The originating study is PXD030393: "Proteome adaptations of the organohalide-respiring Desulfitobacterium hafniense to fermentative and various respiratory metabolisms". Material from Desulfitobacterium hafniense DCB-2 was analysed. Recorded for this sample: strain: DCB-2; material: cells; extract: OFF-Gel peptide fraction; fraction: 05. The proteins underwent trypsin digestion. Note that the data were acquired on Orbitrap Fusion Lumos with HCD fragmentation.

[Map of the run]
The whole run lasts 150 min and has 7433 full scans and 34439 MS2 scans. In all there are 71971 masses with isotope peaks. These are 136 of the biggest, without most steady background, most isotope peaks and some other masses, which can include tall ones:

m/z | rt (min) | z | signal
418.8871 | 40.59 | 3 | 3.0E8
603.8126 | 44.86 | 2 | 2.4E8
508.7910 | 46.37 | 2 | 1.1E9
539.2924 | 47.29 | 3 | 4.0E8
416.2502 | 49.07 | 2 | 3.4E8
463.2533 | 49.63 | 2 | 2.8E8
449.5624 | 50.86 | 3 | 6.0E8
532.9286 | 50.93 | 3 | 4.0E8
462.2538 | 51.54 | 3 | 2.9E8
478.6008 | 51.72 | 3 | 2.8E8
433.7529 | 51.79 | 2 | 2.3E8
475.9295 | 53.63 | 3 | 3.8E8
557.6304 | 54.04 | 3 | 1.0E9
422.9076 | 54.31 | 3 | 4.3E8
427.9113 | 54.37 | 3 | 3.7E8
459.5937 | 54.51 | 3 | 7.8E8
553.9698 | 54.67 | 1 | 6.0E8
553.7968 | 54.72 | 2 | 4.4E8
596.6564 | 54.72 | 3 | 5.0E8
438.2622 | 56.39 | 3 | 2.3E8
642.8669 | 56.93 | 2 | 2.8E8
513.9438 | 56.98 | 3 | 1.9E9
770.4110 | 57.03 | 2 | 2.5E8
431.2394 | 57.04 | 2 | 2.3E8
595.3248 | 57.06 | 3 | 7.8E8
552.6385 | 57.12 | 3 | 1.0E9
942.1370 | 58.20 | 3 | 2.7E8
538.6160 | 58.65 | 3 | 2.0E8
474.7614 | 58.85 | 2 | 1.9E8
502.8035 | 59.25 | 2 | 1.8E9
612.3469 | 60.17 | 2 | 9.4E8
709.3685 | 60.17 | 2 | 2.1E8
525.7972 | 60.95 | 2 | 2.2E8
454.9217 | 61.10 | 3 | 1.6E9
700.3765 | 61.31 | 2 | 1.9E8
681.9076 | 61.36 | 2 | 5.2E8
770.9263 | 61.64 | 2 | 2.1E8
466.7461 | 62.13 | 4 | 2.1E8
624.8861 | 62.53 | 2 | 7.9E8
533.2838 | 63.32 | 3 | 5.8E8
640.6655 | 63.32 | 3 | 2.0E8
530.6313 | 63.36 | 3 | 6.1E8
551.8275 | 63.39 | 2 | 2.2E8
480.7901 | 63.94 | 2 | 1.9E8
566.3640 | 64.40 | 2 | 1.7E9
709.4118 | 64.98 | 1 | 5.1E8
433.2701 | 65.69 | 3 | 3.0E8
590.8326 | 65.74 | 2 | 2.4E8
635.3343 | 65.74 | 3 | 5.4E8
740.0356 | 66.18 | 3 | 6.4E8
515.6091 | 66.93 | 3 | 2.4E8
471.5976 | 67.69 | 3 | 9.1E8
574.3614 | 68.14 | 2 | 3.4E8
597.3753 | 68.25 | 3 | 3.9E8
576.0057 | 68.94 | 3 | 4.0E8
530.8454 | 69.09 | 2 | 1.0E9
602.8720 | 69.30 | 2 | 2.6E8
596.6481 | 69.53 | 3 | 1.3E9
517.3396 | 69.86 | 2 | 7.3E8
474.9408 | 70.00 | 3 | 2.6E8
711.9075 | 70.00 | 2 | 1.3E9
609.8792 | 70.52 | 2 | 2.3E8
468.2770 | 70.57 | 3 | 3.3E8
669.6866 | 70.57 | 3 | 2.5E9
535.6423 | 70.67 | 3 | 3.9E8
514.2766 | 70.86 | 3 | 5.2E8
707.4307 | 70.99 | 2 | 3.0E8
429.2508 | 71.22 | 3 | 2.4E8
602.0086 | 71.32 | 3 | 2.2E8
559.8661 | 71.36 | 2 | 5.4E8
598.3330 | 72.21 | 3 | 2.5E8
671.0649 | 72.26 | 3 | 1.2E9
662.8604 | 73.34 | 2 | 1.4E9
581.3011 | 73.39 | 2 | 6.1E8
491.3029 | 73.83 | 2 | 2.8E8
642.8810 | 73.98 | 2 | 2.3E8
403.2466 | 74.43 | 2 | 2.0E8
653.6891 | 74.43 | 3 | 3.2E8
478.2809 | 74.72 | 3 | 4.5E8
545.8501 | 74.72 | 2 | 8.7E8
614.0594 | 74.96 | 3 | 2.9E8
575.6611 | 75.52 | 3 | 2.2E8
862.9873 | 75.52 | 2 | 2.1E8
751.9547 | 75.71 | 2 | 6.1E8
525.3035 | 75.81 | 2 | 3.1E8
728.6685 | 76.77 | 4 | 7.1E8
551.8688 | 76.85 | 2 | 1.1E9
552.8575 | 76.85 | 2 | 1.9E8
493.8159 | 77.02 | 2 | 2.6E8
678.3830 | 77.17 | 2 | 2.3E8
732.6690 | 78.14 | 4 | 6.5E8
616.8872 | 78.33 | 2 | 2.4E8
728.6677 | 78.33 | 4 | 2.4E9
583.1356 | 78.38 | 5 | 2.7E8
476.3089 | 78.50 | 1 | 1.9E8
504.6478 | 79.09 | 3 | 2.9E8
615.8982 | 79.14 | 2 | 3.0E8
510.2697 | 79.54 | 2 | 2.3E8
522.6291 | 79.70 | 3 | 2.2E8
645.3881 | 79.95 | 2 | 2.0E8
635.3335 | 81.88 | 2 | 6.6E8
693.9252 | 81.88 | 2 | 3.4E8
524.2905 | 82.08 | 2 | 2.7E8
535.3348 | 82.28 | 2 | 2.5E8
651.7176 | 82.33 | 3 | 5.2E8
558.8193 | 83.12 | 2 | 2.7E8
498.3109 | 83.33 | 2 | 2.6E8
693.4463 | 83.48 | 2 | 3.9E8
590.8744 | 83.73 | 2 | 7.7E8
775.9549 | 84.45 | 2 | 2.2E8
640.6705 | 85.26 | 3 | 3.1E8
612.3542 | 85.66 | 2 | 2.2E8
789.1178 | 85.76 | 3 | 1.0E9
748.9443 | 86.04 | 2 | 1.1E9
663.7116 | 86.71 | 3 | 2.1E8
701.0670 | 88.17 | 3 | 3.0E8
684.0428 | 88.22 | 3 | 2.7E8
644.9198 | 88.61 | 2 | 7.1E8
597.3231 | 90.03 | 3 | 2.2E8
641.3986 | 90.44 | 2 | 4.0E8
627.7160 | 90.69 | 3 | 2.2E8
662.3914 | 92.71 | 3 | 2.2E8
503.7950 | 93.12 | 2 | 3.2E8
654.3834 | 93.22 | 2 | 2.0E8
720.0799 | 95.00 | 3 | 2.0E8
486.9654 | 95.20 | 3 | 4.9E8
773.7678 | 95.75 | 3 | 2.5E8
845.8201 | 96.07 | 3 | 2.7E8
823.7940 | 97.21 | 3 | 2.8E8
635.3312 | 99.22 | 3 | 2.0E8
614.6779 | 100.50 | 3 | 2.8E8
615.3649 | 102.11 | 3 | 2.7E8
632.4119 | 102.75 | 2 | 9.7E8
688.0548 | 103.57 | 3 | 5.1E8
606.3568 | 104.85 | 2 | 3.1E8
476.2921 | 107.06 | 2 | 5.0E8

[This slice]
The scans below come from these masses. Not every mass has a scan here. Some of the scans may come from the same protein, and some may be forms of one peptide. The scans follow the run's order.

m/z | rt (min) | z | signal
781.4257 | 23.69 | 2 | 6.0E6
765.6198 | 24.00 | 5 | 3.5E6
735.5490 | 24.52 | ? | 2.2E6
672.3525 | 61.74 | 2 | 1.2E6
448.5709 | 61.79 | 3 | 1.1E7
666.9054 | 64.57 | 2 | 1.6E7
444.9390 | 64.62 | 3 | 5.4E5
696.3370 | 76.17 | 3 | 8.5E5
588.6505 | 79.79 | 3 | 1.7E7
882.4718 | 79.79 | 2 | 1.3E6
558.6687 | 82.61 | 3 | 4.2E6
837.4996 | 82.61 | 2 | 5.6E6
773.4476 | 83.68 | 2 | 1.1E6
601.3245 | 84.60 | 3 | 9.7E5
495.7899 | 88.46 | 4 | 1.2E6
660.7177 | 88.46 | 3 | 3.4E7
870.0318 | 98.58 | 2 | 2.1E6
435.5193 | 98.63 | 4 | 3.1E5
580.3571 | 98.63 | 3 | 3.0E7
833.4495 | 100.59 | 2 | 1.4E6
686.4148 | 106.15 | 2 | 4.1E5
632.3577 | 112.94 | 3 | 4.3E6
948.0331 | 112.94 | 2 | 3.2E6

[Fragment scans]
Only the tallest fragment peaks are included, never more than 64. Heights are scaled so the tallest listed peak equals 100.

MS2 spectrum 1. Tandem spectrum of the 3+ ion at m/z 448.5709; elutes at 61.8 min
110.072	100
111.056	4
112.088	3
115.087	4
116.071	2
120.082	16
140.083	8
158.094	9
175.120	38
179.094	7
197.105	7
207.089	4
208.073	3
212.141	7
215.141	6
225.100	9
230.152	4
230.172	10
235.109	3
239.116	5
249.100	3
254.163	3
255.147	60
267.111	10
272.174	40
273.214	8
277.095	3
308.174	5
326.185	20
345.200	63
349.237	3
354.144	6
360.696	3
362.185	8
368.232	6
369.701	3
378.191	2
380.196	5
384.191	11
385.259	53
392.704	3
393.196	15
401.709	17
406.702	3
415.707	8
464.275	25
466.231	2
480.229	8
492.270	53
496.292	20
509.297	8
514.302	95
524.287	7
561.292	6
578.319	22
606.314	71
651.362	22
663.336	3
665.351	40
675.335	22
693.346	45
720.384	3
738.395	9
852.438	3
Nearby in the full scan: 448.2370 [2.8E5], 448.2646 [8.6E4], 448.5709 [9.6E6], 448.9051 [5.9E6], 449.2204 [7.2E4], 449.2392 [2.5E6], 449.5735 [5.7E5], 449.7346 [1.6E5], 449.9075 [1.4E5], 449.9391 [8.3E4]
Assigned peaks:
| m/z | ion |
|---|---|
| 110.072 | imm H |
| 112.088 | imm R-NH3 |
| 120.082 | imm F |
| 158.094 | y1-NH3 |
| 175.120 | y1 |
| 197.105 | internal SH-CO |
| 207.089 | internal SH-H2O |
| 225.100 | internal SH |
| 230.172 | tag ion |
| 239.116 | internal HE-CO |
| 249.100 | internal HE-H2O |
| 254.163 | y2-H2O |
| 255.147 | y2-NH3 |
| 267.111 | internal HE |
| 272.174 | y2 |
| 326.185 | y5 2+ |
| 345.200 | b1 |
| 354.144 | internal SHE |
| 360.696 | y6-H2O 2+ |
| 362.185 | internal HEL-H2O |
| 368.232 | y3-NH3 |
| 369.701 | y6 2+ |
| 380.196 | internal HEL |
| 385.259 | y3 |
| 406.702 | b5-H2O 2+ |
| 415.707 | b5 2+ |
| 464.275 | a2 |
| 480.229 | b6 2+ |
| 492.270 | b2 |
| 496.292 | y4-H2O |
| 514.302 | y4 |
| 578.319 | a3 |
| 606.314 | b3 |
| 651.362 | y5 |
| 665.351 | a4 |
| 675.335 | b4-H2O |
| 693.346 | b4 |
| 720.384 | y6-H2O |
| 738.395 | y6 |
| 852.438 | y7 |
Possible identities: {"(tmt)-DFNSHELPR": "99%"}
Source protein: GTP 3',8-cyclase (moaA, B8FNT1)

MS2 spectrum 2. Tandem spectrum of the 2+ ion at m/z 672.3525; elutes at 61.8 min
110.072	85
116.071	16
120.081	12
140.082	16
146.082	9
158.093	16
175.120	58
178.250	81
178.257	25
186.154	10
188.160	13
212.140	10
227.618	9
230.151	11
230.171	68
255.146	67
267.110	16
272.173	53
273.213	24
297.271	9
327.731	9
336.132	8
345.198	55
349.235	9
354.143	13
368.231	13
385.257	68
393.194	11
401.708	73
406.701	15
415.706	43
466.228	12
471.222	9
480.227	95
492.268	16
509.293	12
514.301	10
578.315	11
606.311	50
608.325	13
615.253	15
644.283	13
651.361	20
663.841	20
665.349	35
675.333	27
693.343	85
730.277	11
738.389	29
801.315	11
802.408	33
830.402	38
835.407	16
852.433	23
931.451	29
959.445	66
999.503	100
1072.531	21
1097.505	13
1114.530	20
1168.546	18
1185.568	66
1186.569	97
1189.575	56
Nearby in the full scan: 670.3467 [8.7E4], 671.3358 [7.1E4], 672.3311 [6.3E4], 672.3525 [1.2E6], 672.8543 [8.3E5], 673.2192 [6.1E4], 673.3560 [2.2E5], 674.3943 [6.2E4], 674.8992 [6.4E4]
Same neutral mass as scan 1, in a different charge state and at about the same time. Recurring here: scan 1's b6 2+, y1, y2, y3, y4, y5, y6 and y7.
Assigned peaks:
| m/z | ion |
|---|---|
| 110.072 | imm H |
| 120.081 | imm F |
| 158.093 | y1-NH3 |
| 175.120 | y1 |
| 230.171 | tag ion |
| 255.146 | y2-NH3 |
| 267.110 | internal HE |
| 272.173 | y2 |
| 336.132 | internal SHE-H2O |
| 345.198 | b1 |
| 354.143 | internal SHE |
| 368.231 | y3-NH3 |
| 385.257 | y3 |
| 406.701 | b5-H2O 2+ |
| 415.706 | b5 2+ |
| 471.222 | b6-H2O 2+ |
| 480.227 | b6 2+ |
| 492.268 | b2 |
| 514.301 | y4 |
| 578.315 | a3 |
| 606.311 | b3 |
| 651.361 | y5 |
| 663.841 | precursor-NH3 2+ |
| 665.349 | a4 |
| 675.333 | b4-H2O |
| 693.343 | b4 |
| 738.389 | y6 |
| 802.408 | a5 |
| 830.402 | b5 |
| 835.407 | y7-NH3 |
| 852.433 | y7 |
| 931.451 | a6 |
| 959.445 | b6 |
| 999.503 | y8 |
| 1072.531 | b7 |
Possible identities: {"(tmt)-DFNSHELPR": "99%"}
Source protein: GTP 3',8-cyclase (moaA, B8FNT1)

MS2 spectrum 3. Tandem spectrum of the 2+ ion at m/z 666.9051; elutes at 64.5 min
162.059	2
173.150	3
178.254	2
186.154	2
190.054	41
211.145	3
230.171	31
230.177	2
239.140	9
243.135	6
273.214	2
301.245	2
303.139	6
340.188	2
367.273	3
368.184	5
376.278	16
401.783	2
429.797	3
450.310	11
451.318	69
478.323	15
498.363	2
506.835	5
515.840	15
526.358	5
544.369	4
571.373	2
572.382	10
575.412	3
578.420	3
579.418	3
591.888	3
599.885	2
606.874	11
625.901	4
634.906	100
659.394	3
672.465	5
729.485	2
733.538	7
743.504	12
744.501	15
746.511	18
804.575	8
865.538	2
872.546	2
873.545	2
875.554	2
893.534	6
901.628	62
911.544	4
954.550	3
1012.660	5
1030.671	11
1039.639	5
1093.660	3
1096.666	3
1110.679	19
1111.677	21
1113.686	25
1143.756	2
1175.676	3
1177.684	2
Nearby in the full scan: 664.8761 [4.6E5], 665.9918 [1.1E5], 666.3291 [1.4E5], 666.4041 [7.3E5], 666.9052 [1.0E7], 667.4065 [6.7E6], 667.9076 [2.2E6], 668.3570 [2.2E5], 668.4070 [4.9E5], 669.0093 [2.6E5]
Assigned peaks:
| m/z | ion |
|---|---|
| 162.059 | a1 |
| 190.054 | b1 |
| 230.171 | tag ion |
| 239.140 | b2-CH4SO |
| 303.139 | b2 |
| 340.188 | internal IEP |
| 368.184 | b3-CH4SO |
| 376.278 | y1 |
| 451.318 | y4 2+ |
| 506.835 | y5-H2O 2+ |
| 515.840 | y5 2+ |
| 526.358 | internal PAK(tmt) |
| 572.382 | y6 2+ |
| 634.906 | precursor-CH4SO 2+ |
| 733.538 | y2 |
| 804.575 | y3 |
| 893.534 | b6-CH4SO |
| 901.628 | y4 |
| 1012.660 | y5-H2O |
| 1030.671 | y5 |
| 1143.756 | y6 |
Possible identities: {"(ac)-M(ox)IEPAK(tmt)K(tmt)": "99%"}
Source protein: Alpha-ribazole transporter (Dhaf_3889, B8FSB7)

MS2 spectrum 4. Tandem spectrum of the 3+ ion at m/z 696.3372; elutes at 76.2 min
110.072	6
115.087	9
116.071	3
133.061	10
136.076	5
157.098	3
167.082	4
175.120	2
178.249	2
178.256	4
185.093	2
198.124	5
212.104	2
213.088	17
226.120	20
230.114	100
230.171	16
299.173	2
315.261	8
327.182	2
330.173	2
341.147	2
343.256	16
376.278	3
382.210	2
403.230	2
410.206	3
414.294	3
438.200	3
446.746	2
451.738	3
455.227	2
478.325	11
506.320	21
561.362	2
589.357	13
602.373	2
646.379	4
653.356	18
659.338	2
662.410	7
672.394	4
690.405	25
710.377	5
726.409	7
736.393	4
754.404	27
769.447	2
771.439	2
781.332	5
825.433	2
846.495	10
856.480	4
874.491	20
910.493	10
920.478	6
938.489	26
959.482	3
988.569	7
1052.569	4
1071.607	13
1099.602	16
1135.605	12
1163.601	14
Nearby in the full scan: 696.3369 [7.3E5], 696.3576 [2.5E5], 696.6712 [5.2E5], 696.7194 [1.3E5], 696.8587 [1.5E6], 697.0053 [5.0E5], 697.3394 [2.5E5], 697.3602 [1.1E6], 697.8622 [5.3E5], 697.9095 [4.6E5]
Assigned peaks:
| m/z | ion |
|---|---|
| 110.072 | imm H |
| 136.076 | imm Y |
| 175.120 | y1 |
| 230.171 | tag ion |
| 330.173 | b3 2+ |
| 659.338 | b3 |
| 781.332 | y6 |
| 959.482 | b6 |
Possible identities: {"(tmt)-HYEVSNYALPGYEC(cam)R": "35%"}
Source protein: Heme chaperone HemW (Dhaf_4306, B8FUP1), if the peptide is right

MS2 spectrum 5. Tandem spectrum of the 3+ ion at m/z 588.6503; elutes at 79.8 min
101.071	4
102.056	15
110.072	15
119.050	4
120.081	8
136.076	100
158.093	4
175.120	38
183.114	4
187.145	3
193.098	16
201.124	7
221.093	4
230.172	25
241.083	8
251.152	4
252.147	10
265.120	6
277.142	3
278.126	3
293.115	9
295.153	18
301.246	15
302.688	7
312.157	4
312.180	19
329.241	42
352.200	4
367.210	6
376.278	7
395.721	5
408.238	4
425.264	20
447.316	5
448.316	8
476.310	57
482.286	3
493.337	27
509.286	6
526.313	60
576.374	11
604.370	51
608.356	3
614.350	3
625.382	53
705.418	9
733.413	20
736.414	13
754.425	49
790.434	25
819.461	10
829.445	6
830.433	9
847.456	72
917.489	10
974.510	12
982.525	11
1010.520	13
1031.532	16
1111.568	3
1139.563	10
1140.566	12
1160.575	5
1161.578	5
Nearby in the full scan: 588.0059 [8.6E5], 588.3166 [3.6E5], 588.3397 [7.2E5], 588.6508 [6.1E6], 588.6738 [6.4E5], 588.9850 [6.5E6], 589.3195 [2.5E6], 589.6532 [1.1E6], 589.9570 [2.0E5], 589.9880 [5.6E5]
Assigned peaks:
| m/z | ion |
|---|---|
| 101.071 | imm Q |
| 102.056 | imm E |
| 110.072 | imm H |
| 120.081 | imm F |
| 136.076 | imm Y |
| 158.093 | y1-NH3 |
| 175.120 | y1 |
| 183.114 | internal VT-H2O |
| 193.098 | internal GY-CO |
| 201.124 | internal VT |
| 221.093 | internal GY |
| 230.172 | tag ion |
| 251.152 | internal LH |
| 265.120 | internal YE-CO |
| 293.115 | internal YE |
| 295.153 | y2-NH3 |
| 301.246 | a1 |
| 312.180 | y2 |
| 329.241 | b1 |
| 352.200 | internal TLH |
| 408.238 | y3-NH3 |
| 425.264 | y3 |
| 448.316 | a2 |
| 476.310 | b2 |
| 509.286 | y4-NH3 |
| 526.313 | y4 |
| 576.374 | a3 |
| 604.370 | b3 |
| 608.356 | y5-NH3 |
| 625.382 | y5 |
| 705.418 | a4 |
| 733.413 | b4 |
| 736.414 | y6-H2O |
| 754.425 | y6 |
| 790.434 | b5 |
| 819.461 | a6 |
| 829.445 | b6-H2O |
| 830.433 | b6-NH3 |
| 847.456 | b6 |
| 917.489 | y7 |
| 974.510 | y8 |
| 982.525 | a7 |
| 1010.520 | b7 |
| 1031.532 | y9 |
| 1111.568 | a8 |
| 1139.563 | b8 |
| 1140.566 | b8 iso1 |
| 1160.575 | y10 |
| 1161.578 | y10 iso1 |
Possible identities: {"(tmt)-VFQEGGYEVTLHR": "99%"}
Source protein: Diacylglycerol kinase catalytic region (Dhaf_2392, B8FTI7)

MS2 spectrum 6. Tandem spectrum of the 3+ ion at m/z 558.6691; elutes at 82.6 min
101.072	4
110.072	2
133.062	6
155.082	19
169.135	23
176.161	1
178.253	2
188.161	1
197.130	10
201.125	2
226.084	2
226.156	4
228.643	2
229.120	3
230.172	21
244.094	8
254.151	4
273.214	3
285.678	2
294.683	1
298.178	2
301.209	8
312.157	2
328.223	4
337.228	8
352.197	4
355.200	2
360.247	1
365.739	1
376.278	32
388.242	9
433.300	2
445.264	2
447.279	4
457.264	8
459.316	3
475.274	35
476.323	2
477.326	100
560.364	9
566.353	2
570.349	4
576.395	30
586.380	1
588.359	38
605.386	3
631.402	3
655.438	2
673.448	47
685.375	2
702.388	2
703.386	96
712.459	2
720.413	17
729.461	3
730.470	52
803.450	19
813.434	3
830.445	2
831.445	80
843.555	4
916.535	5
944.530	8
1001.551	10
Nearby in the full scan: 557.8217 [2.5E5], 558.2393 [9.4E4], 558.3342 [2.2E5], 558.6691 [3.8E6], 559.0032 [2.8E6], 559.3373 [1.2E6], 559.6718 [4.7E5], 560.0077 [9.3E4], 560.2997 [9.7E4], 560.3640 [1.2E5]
Assigned peaks:
| m/z | ion |
|---|---|
| 101.072 | imm Q |
| 155.082 | internal GP |
| 169.135 | internal PV-CO |
| 197.130 | internal PV |
| 201.125 | internal SL |
| 229.120 | internal LD |
| 230.172 | tag ion |
| 244.094 | internal DQ |
| 254.151 | internal GPV |
| 273.214 | a1 |
| 298.178 | internal PVT |
| 301.209 | b1 |
| 328.223 | y4-H2O 2+ |
| 337.228 | y4 2+ |
| 355.200 | internal GPVT |
| 360.247 | a2 |
| 365.739 | y5 2+ |
| 376.278 | y1 |
| 388.242 | b2 |
| 447.279 | a3 |
| 457.264 | b3-H2O |
| 459.316 | y2-H2O |
| 475.274 | b3 |
| 477.326 | y2 |
| 560.364 | a4 |
| 570.349 | b4-H2O |
| 576.395 | y3 |
| 588.359 | b4 |
| 655.438 | y4-H2O |
| 673.448 | y4 |
| 685.375 | b5-H2O |
| 703.386 | b5 |
| 712.459 | y5-H2O |
| 730.470 | y5 |
| 803.450 | a6 |
| 813.434 | b6-H2O |
| 831.445 | b6 |
| 843.555 | y6 |
| 916.535 | a7 |
| 944.530 | b7 |
| 1001.551 | b8 |
Possible identities: {"(tmt)-ASSLDQIGPVTK(tmt)": "99%"}
Source protein: Glutamyl-tRNA(Gln) amidotransferase subunit A (gatA, B8FP46)

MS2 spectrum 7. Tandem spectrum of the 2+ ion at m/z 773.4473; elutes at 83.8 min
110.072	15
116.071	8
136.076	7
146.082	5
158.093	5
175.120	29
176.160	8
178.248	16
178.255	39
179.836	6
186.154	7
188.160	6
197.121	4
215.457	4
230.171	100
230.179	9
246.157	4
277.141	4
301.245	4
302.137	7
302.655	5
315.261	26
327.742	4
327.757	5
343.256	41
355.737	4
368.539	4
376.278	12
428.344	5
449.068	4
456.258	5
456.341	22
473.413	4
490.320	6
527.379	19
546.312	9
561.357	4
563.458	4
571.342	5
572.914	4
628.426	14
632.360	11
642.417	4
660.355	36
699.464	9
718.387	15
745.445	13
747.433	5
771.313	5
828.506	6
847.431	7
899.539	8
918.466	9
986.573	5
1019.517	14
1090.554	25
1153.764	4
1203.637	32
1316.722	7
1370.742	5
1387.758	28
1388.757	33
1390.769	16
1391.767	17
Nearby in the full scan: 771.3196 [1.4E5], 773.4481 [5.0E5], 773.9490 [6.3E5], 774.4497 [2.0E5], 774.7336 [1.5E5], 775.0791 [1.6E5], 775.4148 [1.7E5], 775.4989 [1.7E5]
Assigned peaks:
| m/z | ion |
|---|---|
| 158.093 | y1-NH3 |
| 175.120 | y1 |
| 230.171 | tag ion |
| 246.157 | y2 |
| 302.137 | internal TAE |
| 315.261 | a1 |
| 343.256 | b1 |
| 428.344 | a2 |
| 456.258 | y4-NH3 |
| 456.341 | b2 |
| 527.379 | b3 |
| 628.426 | b4 |
| 699.464 | b5 |
| 718.387 | y7 |
| 828.506 | b6 |
| 847.431 | y8 |
| 899.539 | b7 |
| 918.466 | y9 |
| 986.573 | b8 |
| 1019.517 | y10 |
| 1090.554 | y11 |
| 1203.637 | y12 |
Possible identities: {"(tmt)-LIATAEASSNLAR": "99%"}
Source protein: Glutamyl-tRNA(Gln) amidotransferase subunit A (gatA, B8FP46)

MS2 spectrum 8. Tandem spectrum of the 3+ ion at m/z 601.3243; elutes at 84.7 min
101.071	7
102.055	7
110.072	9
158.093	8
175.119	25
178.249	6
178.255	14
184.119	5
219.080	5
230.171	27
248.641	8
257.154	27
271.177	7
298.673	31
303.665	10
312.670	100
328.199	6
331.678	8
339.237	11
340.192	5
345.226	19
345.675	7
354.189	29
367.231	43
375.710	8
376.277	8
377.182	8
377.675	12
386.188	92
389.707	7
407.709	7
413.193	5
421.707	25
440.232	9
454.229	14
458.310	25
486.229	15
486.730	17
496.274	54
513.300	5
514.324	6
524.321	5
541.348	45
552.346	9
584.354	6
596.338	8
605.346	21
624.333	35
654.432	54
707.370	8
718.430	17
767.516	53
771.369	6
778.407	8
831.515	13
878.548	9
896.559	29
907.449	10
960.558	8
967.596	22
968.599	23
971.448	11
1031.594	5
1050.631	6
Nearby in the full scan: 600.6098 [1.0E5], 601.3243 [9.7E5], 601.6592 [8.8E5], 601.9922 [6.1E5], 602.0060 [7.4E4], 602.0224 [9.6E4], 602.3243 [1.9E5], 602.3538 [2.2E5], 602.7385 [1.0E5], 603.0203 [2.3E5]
Assigned peaks:
| m/z | ion |
|---|---|
| 101.071 | imm Q |
| 102.055 | imm E |
| 110.072 | imm H |
| 158.093 | y1-NH3 |
| 175.119 | y1 |
| 184.119 | b1 2+ |
| 219.080 | internal M(ox)A |
| 230.171 | tag ion |
| 248.641 | b2 2+ |
| 271.177 | y2-NH3 |
| 303.665 | b3-H2O 2+ |
| 312.670 | b3 2+ |
| 328.199 | y3-NH3 |
| 339.237 | a1 |
| 345.226 | y3 |
| 367.231 | b1 |
| 377.182 | b4-H2O 2+ |
| 377.675 | b4-NH3 2+ |
| 386.188 | b4 2+ |
| 413.193 | b5-NH3 2+ |
| 421.707 | b5 2+ |
| 458.310 | y4 |
| 486.229 | b6 2+ |
| 486.730 | b6 2+ iso1 |
| 496.274 | b2 |
| 541.348 | y5-CH4SO |
| 596.338 | a3 |
| 605.346 | y5 |
| 624.333 | b3 |
| 654.432 | y6-CH4SO |
| 707.370 | b4-CH4SO |
| 718.430 | y6 |
| 767.516 | y7-CH4SO |
| 771.369 | b4 |
| 778.407 | b5-CH4SO |
| 831.515 | y7 |
| 896.559 | y8-CH4SO |
| 907.449 | b6-CH4SO |
| 960.558 | y8 |
| 967.596 | y9-CH4SO |
| 968.599 | y9-CH4SO iso1 |
| 971.448 | b6 |
| 1031.594 | y9 |
Possible identities: {"(tmt)-HEQM(ox)AELLM(ox)LGLR": "99%"}
Source protein: Heme chaperone HemW (Dhaf_4306, B8FUP1)

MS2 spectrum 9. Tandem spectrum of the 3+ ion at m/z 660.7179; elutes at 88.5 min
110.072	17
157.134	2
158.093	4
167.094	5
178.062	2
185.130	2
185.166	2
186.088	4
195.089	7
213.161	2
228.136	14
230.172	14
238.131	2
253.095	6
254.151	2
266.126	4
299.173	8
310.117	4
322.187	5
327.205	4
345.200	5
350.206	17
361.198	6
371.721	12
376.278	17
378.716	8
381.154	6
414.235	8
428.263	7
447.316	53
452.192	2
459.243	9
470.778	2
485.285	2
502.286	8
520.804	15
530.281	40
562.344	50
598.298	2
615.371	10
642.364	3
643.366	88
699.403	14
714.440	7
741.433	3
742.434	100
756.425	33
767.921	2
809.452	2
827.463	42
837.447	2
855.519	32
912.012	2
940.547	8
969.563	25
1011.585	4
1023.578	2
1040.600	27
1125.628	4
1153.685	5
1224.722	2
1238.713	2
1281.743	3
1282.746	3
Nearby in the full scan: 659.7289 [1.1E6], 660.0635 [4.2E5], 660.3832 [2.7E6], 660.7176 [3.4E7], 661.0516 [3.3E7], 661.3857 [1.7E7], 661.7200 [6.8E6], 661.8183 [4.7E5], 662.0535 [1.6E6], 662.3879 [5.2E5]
Assigned peaks:
| m/z | ion |
|---|---|
| 110.072 | imm H |
| 157.134 | internal AL-CO |
| 158.093 | internal NA-CO |
| 167.094 | internal GH-CO |
| 185.130 | internal AL |
| 185.166 | internal LV-CO |
| 186.088 | internal NA |
| 195.089 | internal GH |
| 213.161 | internal LV |
| 228.136 | internal LN |
| 230.172 | tag ion |
| 253.095 | internal HD |
| 266.126 | internal AGH |
| 299.173 | internal NAL |
| 310.117 | internal GHD |
| 327.205 | internal VLN |
| 345.200 | b1 |
| 350.206 | y4 2+ |
| 376.278 | y1 |
| 378.716 | y5 2+ |
| 381.154 | internal AGHD |
| 414.235 | y6 2+ |
| 447.316 | y2 |
| 459.243 | b2 |
| 470.778 | y7 2+ |
| 502.286 | a3 |
| 530.281 | b3 |
| 562.344 | y3 |
| 615.371 | a4 |
| 643.366 | b4 |
| 699.403 | y4 |
| 714.440 | a5 |
| 742.434 | b5 |
| 756.425 | y5 |
| 809.452 | y6-H2O |
| 827.463 | y6 |
| 855.519 | b6 |
| 940.547 | y7 |
| 969.563 | b7 |
| 1011.585 | y8 |
| 1023.578 | b8-NH3 |
| 1040.600 | b8 |
| 1125.628 | y9 |
| 1153.685 | b9 |
| 1224.722 | b10 |
| 1238.713 | y10 |
| 1281.743 | b11 |
| 1282.746 | b11 iso1 |
Possible identities: {"(tmt)-DNALVLNAIAGHDAK(tmt)": "99%"}
Source protein: Glutamyl-tRNA(Gln) amidotransferase subunit A (gatA, B8FP46)

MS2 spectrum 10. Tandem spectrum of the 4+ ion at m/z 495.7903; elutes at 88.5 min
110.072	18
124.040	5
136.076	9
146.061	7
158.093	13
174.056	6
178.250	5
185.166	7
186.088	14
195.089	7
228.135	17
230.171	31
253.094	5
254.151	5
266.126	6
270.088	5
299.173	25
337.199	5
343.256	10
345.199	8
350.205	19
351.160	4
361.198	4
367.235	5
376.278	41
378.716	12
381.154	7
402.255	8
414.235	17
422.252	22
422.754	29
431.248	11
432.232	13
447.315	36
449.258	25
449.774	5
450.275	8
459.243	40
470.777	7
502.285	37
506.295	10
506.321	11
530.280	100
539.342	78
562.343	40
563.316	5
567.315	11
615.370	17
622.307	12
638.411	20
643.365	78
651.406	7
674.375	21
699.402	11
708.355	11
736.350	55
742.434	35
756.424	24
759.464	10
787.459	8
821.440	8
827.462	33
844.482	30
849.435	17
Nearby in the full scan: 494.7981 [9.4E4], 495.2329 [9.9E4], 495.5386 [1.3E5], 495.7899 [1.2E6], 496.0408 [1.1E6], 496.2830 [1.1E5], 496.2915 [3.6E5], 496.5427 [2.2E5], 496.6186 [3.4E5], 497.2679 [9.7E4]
The same neutral mass as scan 9, at another charge and at about the same time. The peaks in common include scan 9's y3, y4, y4 2+, y5, y5 2+, y6, y6 2+ and y7 2+.
Assigned peaks:
| m/z | ion |
|---|---|
| 110.072 | imm H |
| 158.093 | internal NA-CO |
| 186.088 | internal NA |
| 195.089 | internal GH |
| 228.135 | internal LN |
| 230.171 | tag ion |
| 253.094 | internal HD |
| 266.126 | internal AGH |
| 299.173 | internal NAL |
| 345.199 | b1 |
| 350.205 | y4 2+ |
| 376.278 | y1 |
| 378.716 | y5 2+ |
| 381.154 | internal AGHD |
| 414.235 | y6 2+ |
| 431.248 | a2 |
| 447.315 | y2 |
| 459.243 | b2 |
| 470.777 | y7 2+ |
| 502.285 | a3 |
| 506.295 | y8 2+ |
| 530.280 | b3 |
| 562.343 | y3 |
| 563.316 | y9 2+ |
| 615.370 | a4 |
| 643.365 | b4 |
| 699.402 | y4 |
| 742.434 | b5 |
| 756.424 | y5 |
| 827.462 | y6 |
Possible identities: {"(tmt)-DNALVLNAIAGHDAK(tmt)": "99%"}
Source protein: Glutamyl-tRNA(Gln) amidotransferase subunit A (gatA, B8FP46)

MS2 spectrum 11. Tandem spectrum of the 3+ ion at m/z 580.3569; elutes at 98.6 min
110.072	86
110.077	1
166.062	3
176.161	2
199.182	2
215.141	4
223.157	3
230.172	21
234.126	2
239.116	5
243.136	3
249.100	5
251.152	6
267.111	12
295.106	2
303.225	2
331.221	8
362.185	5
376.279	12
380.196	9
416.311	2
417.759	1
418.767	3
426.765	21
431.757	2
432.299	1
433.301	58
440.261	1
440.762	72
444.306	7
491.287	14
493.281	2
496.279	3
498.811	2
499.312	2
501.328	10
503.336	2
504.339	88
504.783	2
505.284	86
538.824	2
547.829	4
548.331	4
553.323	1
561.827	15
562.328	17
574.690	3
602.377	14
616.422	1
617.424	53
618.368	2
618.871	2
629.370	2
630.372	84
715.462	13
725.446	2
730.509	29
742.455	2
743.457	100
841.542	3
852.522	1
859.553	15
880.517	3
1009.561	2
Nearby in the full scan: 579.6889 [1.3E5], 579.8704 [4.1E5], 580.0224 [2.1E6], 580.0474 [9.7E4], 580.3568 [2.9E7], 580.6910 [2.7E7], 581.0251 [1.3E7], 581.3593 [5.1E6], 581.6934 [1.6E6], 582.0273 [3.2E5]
Assigned peaks:
| m/z | ion |
|---|---|
| 110.072 | imm H |
| 215.141 | internal EL-CO |
| 223.157 | internal LH-CO |
| 230.172 | tag ion |
| 239.116 | internal HE-CO |
| 243.136 | internal EL |
| 249.100 | internal HE-H2O |
| 251.152 | internal LH |
| 267.111 | internal HE |
| 303.225 | a1 |
| 331.221 | b1 |
| 362.185 | internal ELH-H2O |
| 376.279 | y1 |
| 380.196 | internal ELH |
| 416.311 | a2 |
| 431.757 | b6-H2O 2+ |
| 433.301 | y2 |
| 440.762 | b6 2+ |
| 444.306 | b2 |
| 493.281 | internal LHEL |
| 496.279 | b7-H2O 2+ |
| 498.811 | y7 2+ |
| 499.312 | y7 2+ iso1 |
| 501.328 | b3 |
| 504.339 | y3 |
| 505.284 | b7 2+ |
| 561.827 | b8 2+ |
| 562.328 | b8 2+ iso1 |
| 602.377 | a4 |
| 617.424 | y4 |
| 618.368 | b9 2+ |
| 630.372 | b4 |
| 715.462 | a5 |
| 725.446 | b5-H2O |
| 730.509 | y5 |
| 743.457 | b5 |
| 841.542 | y6-H2O |
| 852.522 | a6 |
| 859.553 | y6 |
| 880.517 | b6 |
| 1009.561 | b7 |
Possible identities: {"(tmt)-TIGELHELLAGK(tmt)": "99%"}
Source protein: Glutamyl-tRNA(Gln) amidotransferase subunit A (gatA, B8FP46)

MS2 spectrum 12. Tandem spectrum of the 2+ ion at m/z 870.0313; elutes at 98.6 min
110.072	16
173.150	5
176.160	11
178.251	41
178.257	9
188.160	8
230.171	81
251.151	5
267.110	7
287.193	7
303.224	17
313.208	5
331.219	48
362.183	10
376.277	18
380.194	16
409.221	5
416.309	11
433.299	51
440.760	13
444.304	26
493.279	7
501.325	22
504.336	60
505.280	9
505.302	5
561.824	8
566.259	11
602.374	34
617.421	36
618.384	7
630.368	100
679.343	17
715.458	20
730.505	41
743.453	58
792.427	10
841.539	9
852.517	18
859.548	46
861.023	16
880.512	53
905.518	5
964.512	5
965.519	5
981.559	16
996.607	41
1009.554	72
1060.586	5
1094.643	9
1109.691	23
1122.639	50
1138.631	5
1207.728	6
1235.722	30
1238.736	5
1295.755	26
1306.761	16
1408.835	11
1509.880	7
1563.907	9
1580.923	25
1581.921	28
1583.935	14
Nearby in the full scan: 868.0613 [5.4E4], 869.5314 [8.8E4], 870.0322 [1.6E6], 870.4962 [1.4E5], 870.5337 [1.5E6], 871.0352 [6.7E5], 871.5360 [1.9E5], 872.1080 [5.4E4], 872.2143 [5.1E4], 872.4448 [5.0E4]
The same neutral mass as scan 11, at another charge and at about the same time. Recurring here: scan 11's b7 2+, b8 2+, y1, y2, y3, y4, y5 and y6.
Assigned peaks:
| m/z | ion |
|---|---|
| 110.072 | imm H |
| 230.171 | tag ion |
| 251.151 | internal LH |
| 267.110 | internal HE |
| 303.224 | a1 |
| 331.219 | b1 |
| 362.183 | internal ELH-H2O |
| 376.277 | y1 |
| 380.194 | internal ELH |
| 416.309 | a2 |
| 433.299 | y2 |
| 440.760 | b6 2+ |
| 444.304 | b2 |
| 493.279 | internal LHEL |
| 501.325 | b3 |
| 504.336 | y3 |
| 505.280 | b7 2+ |
| 561.824 | b8 2+ |
| 602.374 | a4 |
| 617.421 | y4 |
| 630.368 | b4 |
| 715.458 | a5 |
| 730.505 | y5 |
| 743.453 | b5 |
| 841.539 | y6-H2O |
| 852.517 | a6 |
| 859.548 | y6 |
| 861.023 | precursor-H2O 2+ |
| 880.512 | b6 |
| 981.559 | a7 |
| 996.607 | y7 |
| 1009.554 | b7 |
| 1094.643 | a8 |
| 1109.691 | y8 |
| 1122.639 | b8 |
| 1207.728 | a9 |
| 1235.722 | b9 |
| 1238.736 | y9 |
| 1295.755 | y10 |
| 1306.761 | b10 |
| 1408.835 | y11 |
Possible identities: {"(tmt)-TIGELHELLAGK(tmt)": "99%"}
Source protein: Glutamyl-tRNA(Gln) amidotransferase subunit A (gatA, B8FP46)

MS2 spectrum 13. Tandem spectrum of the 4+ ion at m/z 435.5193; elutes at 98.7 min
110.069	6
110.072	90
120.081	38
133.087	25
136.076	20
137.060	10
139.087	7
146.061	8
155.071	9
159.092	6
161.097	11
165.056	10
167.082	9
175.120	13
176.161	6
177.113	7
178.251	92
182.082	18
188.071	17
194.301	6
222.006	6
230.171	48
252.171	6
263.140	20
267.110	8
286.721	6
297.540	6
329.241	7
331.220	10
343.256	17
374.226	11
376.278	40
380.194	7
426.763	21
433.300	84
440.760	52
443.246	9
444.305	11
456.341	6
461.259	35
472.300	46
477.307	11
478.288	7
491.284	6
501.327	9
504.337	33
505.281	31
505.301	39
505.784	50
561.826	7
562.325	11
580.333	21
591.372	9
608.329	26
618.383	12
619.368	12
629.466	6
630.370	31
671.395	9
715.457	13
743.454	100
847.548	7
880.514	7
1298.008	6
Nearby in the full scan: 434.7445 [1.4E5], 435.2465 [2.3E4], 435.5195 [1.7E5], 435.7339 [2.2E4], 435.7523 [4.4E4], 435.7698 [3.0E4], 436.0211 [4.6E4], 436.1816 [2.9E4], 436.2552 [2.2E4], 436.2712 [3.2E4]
Same neutral mass as scan 12, at another charge and at about the same time. Shared peaks include that scan's b5, b6, b6 2+, b7 2+, b8 2+, y1, y2 and y3.
Assigned peaks:
| m/z | ion |
|---|---|
| 110.072 | imm H |
| 230.171 | tag ion |
| 331.220 | b1 |
| 376.278 | y1 |
| 380.194 | internal ELH |
| 433.300 | y2 |
| 440.760 | b6 2+ |
| 444.305 | b2 |
| 501.327 | b3 |
| 504.337 | y3 |
| 505.281 | b7 2+ |
| 561.826 | b8 2+ |
| 630.370 | b4 |
| 715.457 | a5 |
| 743.454 | b5 |
| 880.514 | b6 |
Possible identities: {"(tmt)-TIGELHELLAGK(tmt)": "99%"}
Source protein: Glutamyl-tRNA(Gln) amidotransferase subunit A (gatA, B8FP46)

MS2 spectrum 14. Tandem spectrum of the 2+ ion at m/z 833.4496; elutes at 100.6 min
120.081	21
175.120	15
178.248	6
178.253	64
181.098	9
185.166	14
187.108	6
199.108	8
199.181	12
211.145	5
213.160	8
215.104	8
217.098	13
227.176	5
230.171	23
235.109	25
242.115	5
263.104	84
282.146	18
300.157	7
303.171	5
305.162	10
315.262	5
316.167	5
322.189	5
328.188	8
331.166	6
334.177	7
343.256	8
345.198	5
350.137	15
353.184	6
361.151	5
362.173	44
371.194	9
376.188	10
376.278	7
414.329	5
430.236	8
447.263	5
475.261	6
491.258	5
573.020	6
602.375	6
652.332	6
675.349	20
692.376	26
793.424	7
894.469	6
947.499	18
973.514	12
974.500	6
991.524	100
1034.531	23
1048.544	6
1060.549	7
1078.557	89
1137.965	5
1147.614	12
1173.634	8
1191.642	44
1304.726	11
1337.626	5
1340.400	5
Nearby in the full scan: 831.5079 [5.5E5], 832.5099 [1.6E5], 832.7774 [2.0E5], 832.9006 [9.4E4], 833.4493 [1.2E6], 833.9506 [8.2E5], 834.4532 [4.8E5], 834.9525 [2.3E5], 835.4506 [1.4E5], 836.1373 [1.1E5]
Assigned peaks:
| m/z | ion |
|---|---|
| 120.081 | imm F |
| 175.120 | y1 |
| 181.098 | internal PT-H2O |
| 185.166 | internal VL-CO |
| 187.108 | internal DV-CO |
| 199.108 | internal PT |
| 199.181 | internal LL-CO |
| 213.160 | internal VL |
| 215.104 | internal DV |
| 227.176 | internal LL |
| 235.109 | a2 |
| 263.104 | b2 |
| 282.146 | internal PTT-H2O |
| 300.157 | internal PTT |
| 305.162 | y2-NH3 |
| 322.189 | y2 |
| 328.188 | internal DVL |
| 334.177 | a3 |
| 362.173 | b3 |
| 371.194 | internal PTTA |
| 447.263 | a4 |
| 475.261 | b4 |
| 675.349 | y6-NH3 |
| 692.376 | y6 |
| 793.424 | y7 |
| 894.469 | y8 |
| 973.514 | y9-H2O |
| 991.524 | y9 |
| 1060.549 | y10-H2O |
| 1078.557 | y10 |
| 1173.634 | y11-H2O |
| 1191.642 | y11 |
| 1304.726 | y12 |
Possible identities: {"FDVLLSPTTPTTAFR": "99%"}
Source protein: Glutamyl-tRNA(Gln) amidotransferase subunit A (gatA, B8FP46)

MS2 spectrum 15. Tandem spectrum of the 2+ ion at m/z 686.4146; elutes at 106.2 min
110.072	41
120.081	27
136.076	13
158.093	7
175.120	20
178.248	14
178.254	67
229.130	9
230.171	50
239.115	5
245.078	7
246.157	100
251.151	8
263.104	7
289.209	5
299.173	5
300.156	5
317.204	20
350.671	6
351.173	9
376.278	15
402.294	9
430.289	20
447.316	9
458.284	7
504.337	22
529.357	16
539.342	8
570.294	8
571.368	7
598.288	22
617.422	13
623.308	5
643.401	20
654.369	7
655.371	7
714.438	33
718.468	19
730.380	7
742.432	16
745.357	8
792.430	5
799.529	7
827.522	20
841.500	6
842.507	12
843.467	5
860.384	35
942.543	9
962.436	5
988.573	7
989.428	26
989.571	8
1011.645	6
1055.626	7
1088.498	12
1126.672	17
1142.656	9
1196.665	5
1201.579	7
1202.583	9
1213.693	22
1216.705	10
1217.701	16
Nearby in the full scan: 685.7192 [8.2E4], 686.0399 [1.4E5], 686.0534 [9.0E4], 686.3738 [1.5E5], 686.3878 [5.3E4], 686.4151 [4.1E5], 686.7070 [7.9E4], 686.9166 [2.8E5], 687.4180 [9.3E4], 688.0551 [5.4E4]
Assigned peaks:
| m/z | ion |
|---|---|
| 158.093 | y1-NH3 |
| 175.120 | y1 |
| 229.130 | y2-NH3 |
| 230.171 | tag ion |
| 246.157 | y2 |
| 289.209 | a1 |
| 299.173 | internal NAL |
| 300.156 | internal LAD |
| 317.204 | b1 |
| 402.294 | a2 |
| 430.289 | b2 |
| 529.357 | b3 |
| 643.401 | b4 |
| 714.438 | b5 |
| 799.529 | a6 |
| 827.522 | b6 |
| 843.467 | y8 |
| 942.543 | y9 |
| 1011.645 | b8 |
| 1055.626 | y10 |
| 1126.672 | b9 |
Possible identities: {"(tmt)-SLVNALLADAR": "99%"}
Source protein: GCN5-related N-acetyltransferase (Dhaf_3092, B8G054)

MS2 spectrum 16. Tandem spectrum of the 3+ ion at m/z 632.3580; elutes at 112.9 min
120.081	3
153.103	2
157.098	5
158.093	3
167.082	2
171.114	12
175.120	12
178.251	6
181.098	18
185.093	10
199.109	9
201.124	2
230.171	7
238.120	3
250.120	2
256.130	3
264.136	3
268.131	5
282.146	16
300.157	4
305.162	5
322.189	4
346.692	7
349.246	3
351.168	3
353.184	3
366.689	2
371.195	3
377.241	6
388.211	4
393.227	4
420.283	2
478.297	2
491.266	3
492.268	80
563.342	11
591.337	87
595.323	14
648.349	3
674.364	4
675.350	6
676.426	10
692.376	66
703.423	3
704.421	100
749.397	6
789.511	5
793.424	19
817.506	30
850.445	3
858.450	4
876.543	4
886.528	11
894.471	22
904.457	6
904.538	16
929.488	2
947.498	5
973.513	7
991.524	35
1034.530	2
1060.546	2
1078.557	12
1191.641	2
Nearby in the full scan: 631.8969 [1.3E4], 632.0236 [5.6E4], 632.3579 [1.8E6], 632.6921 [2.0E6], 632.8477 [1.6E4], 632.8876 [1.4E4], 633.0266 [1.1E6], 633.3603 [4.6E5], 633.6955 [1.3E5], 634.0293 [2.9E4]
Compared with scan 14, the neutral mass is about 229.17 Da heavier. The peaks in common include scan 14's y1, y2, y6, y7, y8, y9, y10 and y11. Shifted by that mass: that scan's b2 to 492.268, b3 to 591.337, b4 to 704.421.
Assigned peaks:
| m/z | ion |
|---|---|
| 120.081 | imm F |
| 157.098 | internal SP-CO |
| 158.093 | y1-NH3 |
| 167.082 | internal SP-H2O |
| 171.114 | internal PT-CO |
| 175.120 | y1 |
| 181.098 | internal PT-H2O |
| 185.093 | internal SP |
| 199.109 | internal PT |
| 201.124 | internal LS |
| 230.171 | tag ion |
| 282.146 | internal PTT-H2O |
| 300.157 | internal PTT |
| 305.162 | y2-NH3 |
| 322.189 | y2 |
| 346.692 | y6 2+ |
| 349.246 | a1 |
| 371.195 | internal PTTA |
| 377.241 | b1 |
| 388.211 | y7-H2O 2+ |
| 393.227 | y3 |
| 492.268 | b2 |
| 563.342 | a3 |
| 591.337 | b3 |
| 595.323 | y5 |
| 674.364 | y6-H2O |
| 675.350 | y6-NH3 |
| 676.426 | a4 |
| 692.376 | y6 |
| 704.421 | b4 |
| 789.511 | a5 |
| 793.424 | y7 |
| 817.506 | b5 |
| 876.543 | a6 |
| 886.528 | b6-H2O |
| 894.471 | y8 |
| 904.538 | b6 |
| 973.513 | y9-H2O |
| 991.524 | y9 |
| 1060.546 | y10-H2O |
| 1078.557 | y10 |
| 1191.641 | y11 |
Possible identities: {"(tmt)-FDVLLSPTTPTTAFR": "99%"}
Source protein: Glutamyl-tRNA(Gln) amidotransferase subunit A (gatA, B8FP46)

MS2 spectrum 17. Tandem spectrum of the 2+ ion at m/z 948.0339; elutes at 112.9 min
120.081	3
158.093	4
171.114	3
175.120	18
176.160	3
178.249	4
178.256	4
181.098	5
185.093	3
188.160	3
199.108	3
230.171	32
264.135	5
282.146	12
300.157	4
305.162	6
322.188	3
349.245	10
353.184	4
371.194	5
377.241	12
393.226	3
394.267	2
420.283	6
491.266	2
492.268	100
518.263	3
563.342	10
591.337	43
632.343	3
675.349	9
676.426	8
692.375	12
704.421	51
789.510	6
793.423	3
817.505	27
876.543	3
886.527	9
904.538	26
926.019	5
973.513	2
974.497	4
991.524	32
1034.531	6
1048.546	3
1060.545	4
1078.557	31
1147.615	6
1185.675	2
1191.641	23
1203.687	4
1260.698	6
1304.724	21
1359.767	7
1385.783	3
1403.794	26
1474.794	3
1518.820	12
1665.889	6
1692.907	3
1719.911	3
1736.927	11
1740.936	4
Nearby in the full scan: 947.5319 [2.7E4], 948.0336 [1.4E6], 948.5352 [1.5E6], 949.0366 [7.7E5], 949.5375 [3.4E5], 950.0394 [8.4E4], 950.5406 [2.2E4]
Same neutral mass as scan 16, in a different charge state and at about the same time. Shared peaks include that scan's y1, y2, y3, y6, y7, y9, y10 and y11.
Assigned peaks:
| m/z | ion |
|---|---|
| 120.081 | imm F |
| 158.093 | y1-NH3 |
| 171.114 | internal PT-CO |
| 175.120 | y1 |
| 181.098 | internal PT-H2O |
| 185.093 | internal SP |
| 199.108 | internal PT |
| 230.171 | tag ion |
| 282.146 | internal PTT-H2O |
| 300.157 | internal PTT |
| 305.162 | y2-NH3 |
| 322.188 | y2 |
| 349.245 | a1 |
| 371.194 | internal PTTA |
| 377.241 | b1 |
| 393.226 | y3 |
| 492.268 | b2 |
| 518.263 | internal PTTAF |
| 563.342 | a3 |
| 591.337 | b3 |
| 675.349 | y6-NH3 |
| 676.426 | a4 |
| 692.375 | y6 |
| 704.421 | b4 |
| 789.510 | a5 |
| 793.423 | y7 |
| 817.505 | b5 |
| 876.543 | a6 |
| 886.527 | b6-H2O |
| 904.538 | b6 |
| 973.513 | y9-H2O |
| 974.497 | y9-NH3 |
| 991.524 | y9 |
| 1060.545 | y10-H2O |
| 1078.557 | y10 |
| 1185.675 | b9-H2O |
| 1191.641 | y11 |
| 1203.687 | b9 |
| 1304.724 | y12 |
| 1385.783 | y13-H2O |
| 1403.794 | y13 |
| 1518.820 | y14 |
Possible identities: {"(tmt)-FDVLLSPTTPTTAFR": "99%"}
Source protein: Glutamyl-tRNA(Gln) amidotransferase subunit A (gatA, B8FP46)

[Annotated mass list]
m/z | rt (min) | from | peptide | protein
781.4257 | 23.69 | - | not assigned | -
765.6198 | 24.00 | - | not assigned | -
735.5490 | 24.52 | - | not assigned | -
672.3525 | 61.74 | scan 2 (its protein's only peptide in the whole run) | (tmt)-DFNSHELPR | moaA (rests on one peptide)
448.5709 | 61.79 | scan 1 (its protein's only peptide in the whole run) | (tmt)-DFNSHELPR | moaA (rests on one peptide)
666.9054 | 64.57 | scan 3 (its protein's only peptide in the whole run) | (ac)-M(ox)IEPAK(tmt)K(tmt) | Alpha-ribazole transporter (B8FSB7) (rests on one peptide)
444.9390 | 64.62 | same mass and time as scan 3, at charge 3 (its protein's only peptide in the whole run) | (ac)-M(ox)IEPAK(tmt)K(tmt) | Alpha-ribazole transporter (B8FSB7) (rests on one peptide)
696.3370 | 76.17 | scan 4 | (tmt)-HYEVSNYALPGYEC(cam)R (only a guess) | Heme chaperone HemW (B8FUP1), if the peptide is right
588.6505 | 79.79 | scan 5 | (tmt)-VFQEGGYEVTLHR | Diacylglycerol kinase catalytic region (B8FTI7)
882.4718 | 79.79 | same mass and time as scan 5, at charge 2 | (tmt)-VFQEGGYEVTLHR | Diacylglycerol kinase catalytic region (B8FTI7)
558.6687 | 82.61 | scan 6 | (tmt)-ASSLDQIGPVTK(tmt) | gatA
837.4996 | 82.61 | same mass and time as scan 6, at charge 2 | (tmt)-ASSLDQIGPVTK(tmt) | gatA
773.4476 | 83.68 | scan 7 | (tmt)-LIATAEASSNLAR | gatA
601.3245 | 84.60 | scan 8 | (tmt)-HEQM(ox)AELLM(ox)LGLR | Heme chaperone HemW (B8FUP1)
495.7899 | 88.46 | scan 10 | (tmt)-DNALVLNAIAGHDAK(tmt) | gatA
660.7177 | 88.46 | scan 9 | (tmt)-DNALVLNAIAGHDAK(tmt) | gatA
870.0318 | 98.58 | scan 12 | (tmt)-TIGELHELLAGK(tmt) | gatA
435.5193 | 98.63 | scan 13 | (tmt)-TIGELHELLAGK(tmt) | gatA
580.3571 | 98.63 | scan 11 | (tmt)-TIGELHELLAGK(tmt) | gatA
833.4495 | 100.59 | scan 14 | FDVLLSPTTPTTAFR | gatA
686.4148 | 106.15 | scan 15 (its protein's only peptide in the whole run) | (tmt)-SLVNALLADAR | GCN5-related N-acetyltransferase (B8G054) (rests on one peptide)
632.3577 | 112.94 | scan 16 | (tmt)-FDVLLSPTTPTTAFR | gatA
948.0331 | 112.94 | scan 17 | (tmt)-FDVLLSPTTPTTAFR | gatA

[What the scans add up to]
- Scans 6, 7, 9, 10, 11, 12, 13, 14, 16 and 17: 5 peptides of Glutamyl-tRNA(Gln) amidotransferase subunit A (gatA, B8FP46). These scans cover residues 7-18, 207-218, 222-236, 311-323 and 396-410 of its 491 residues.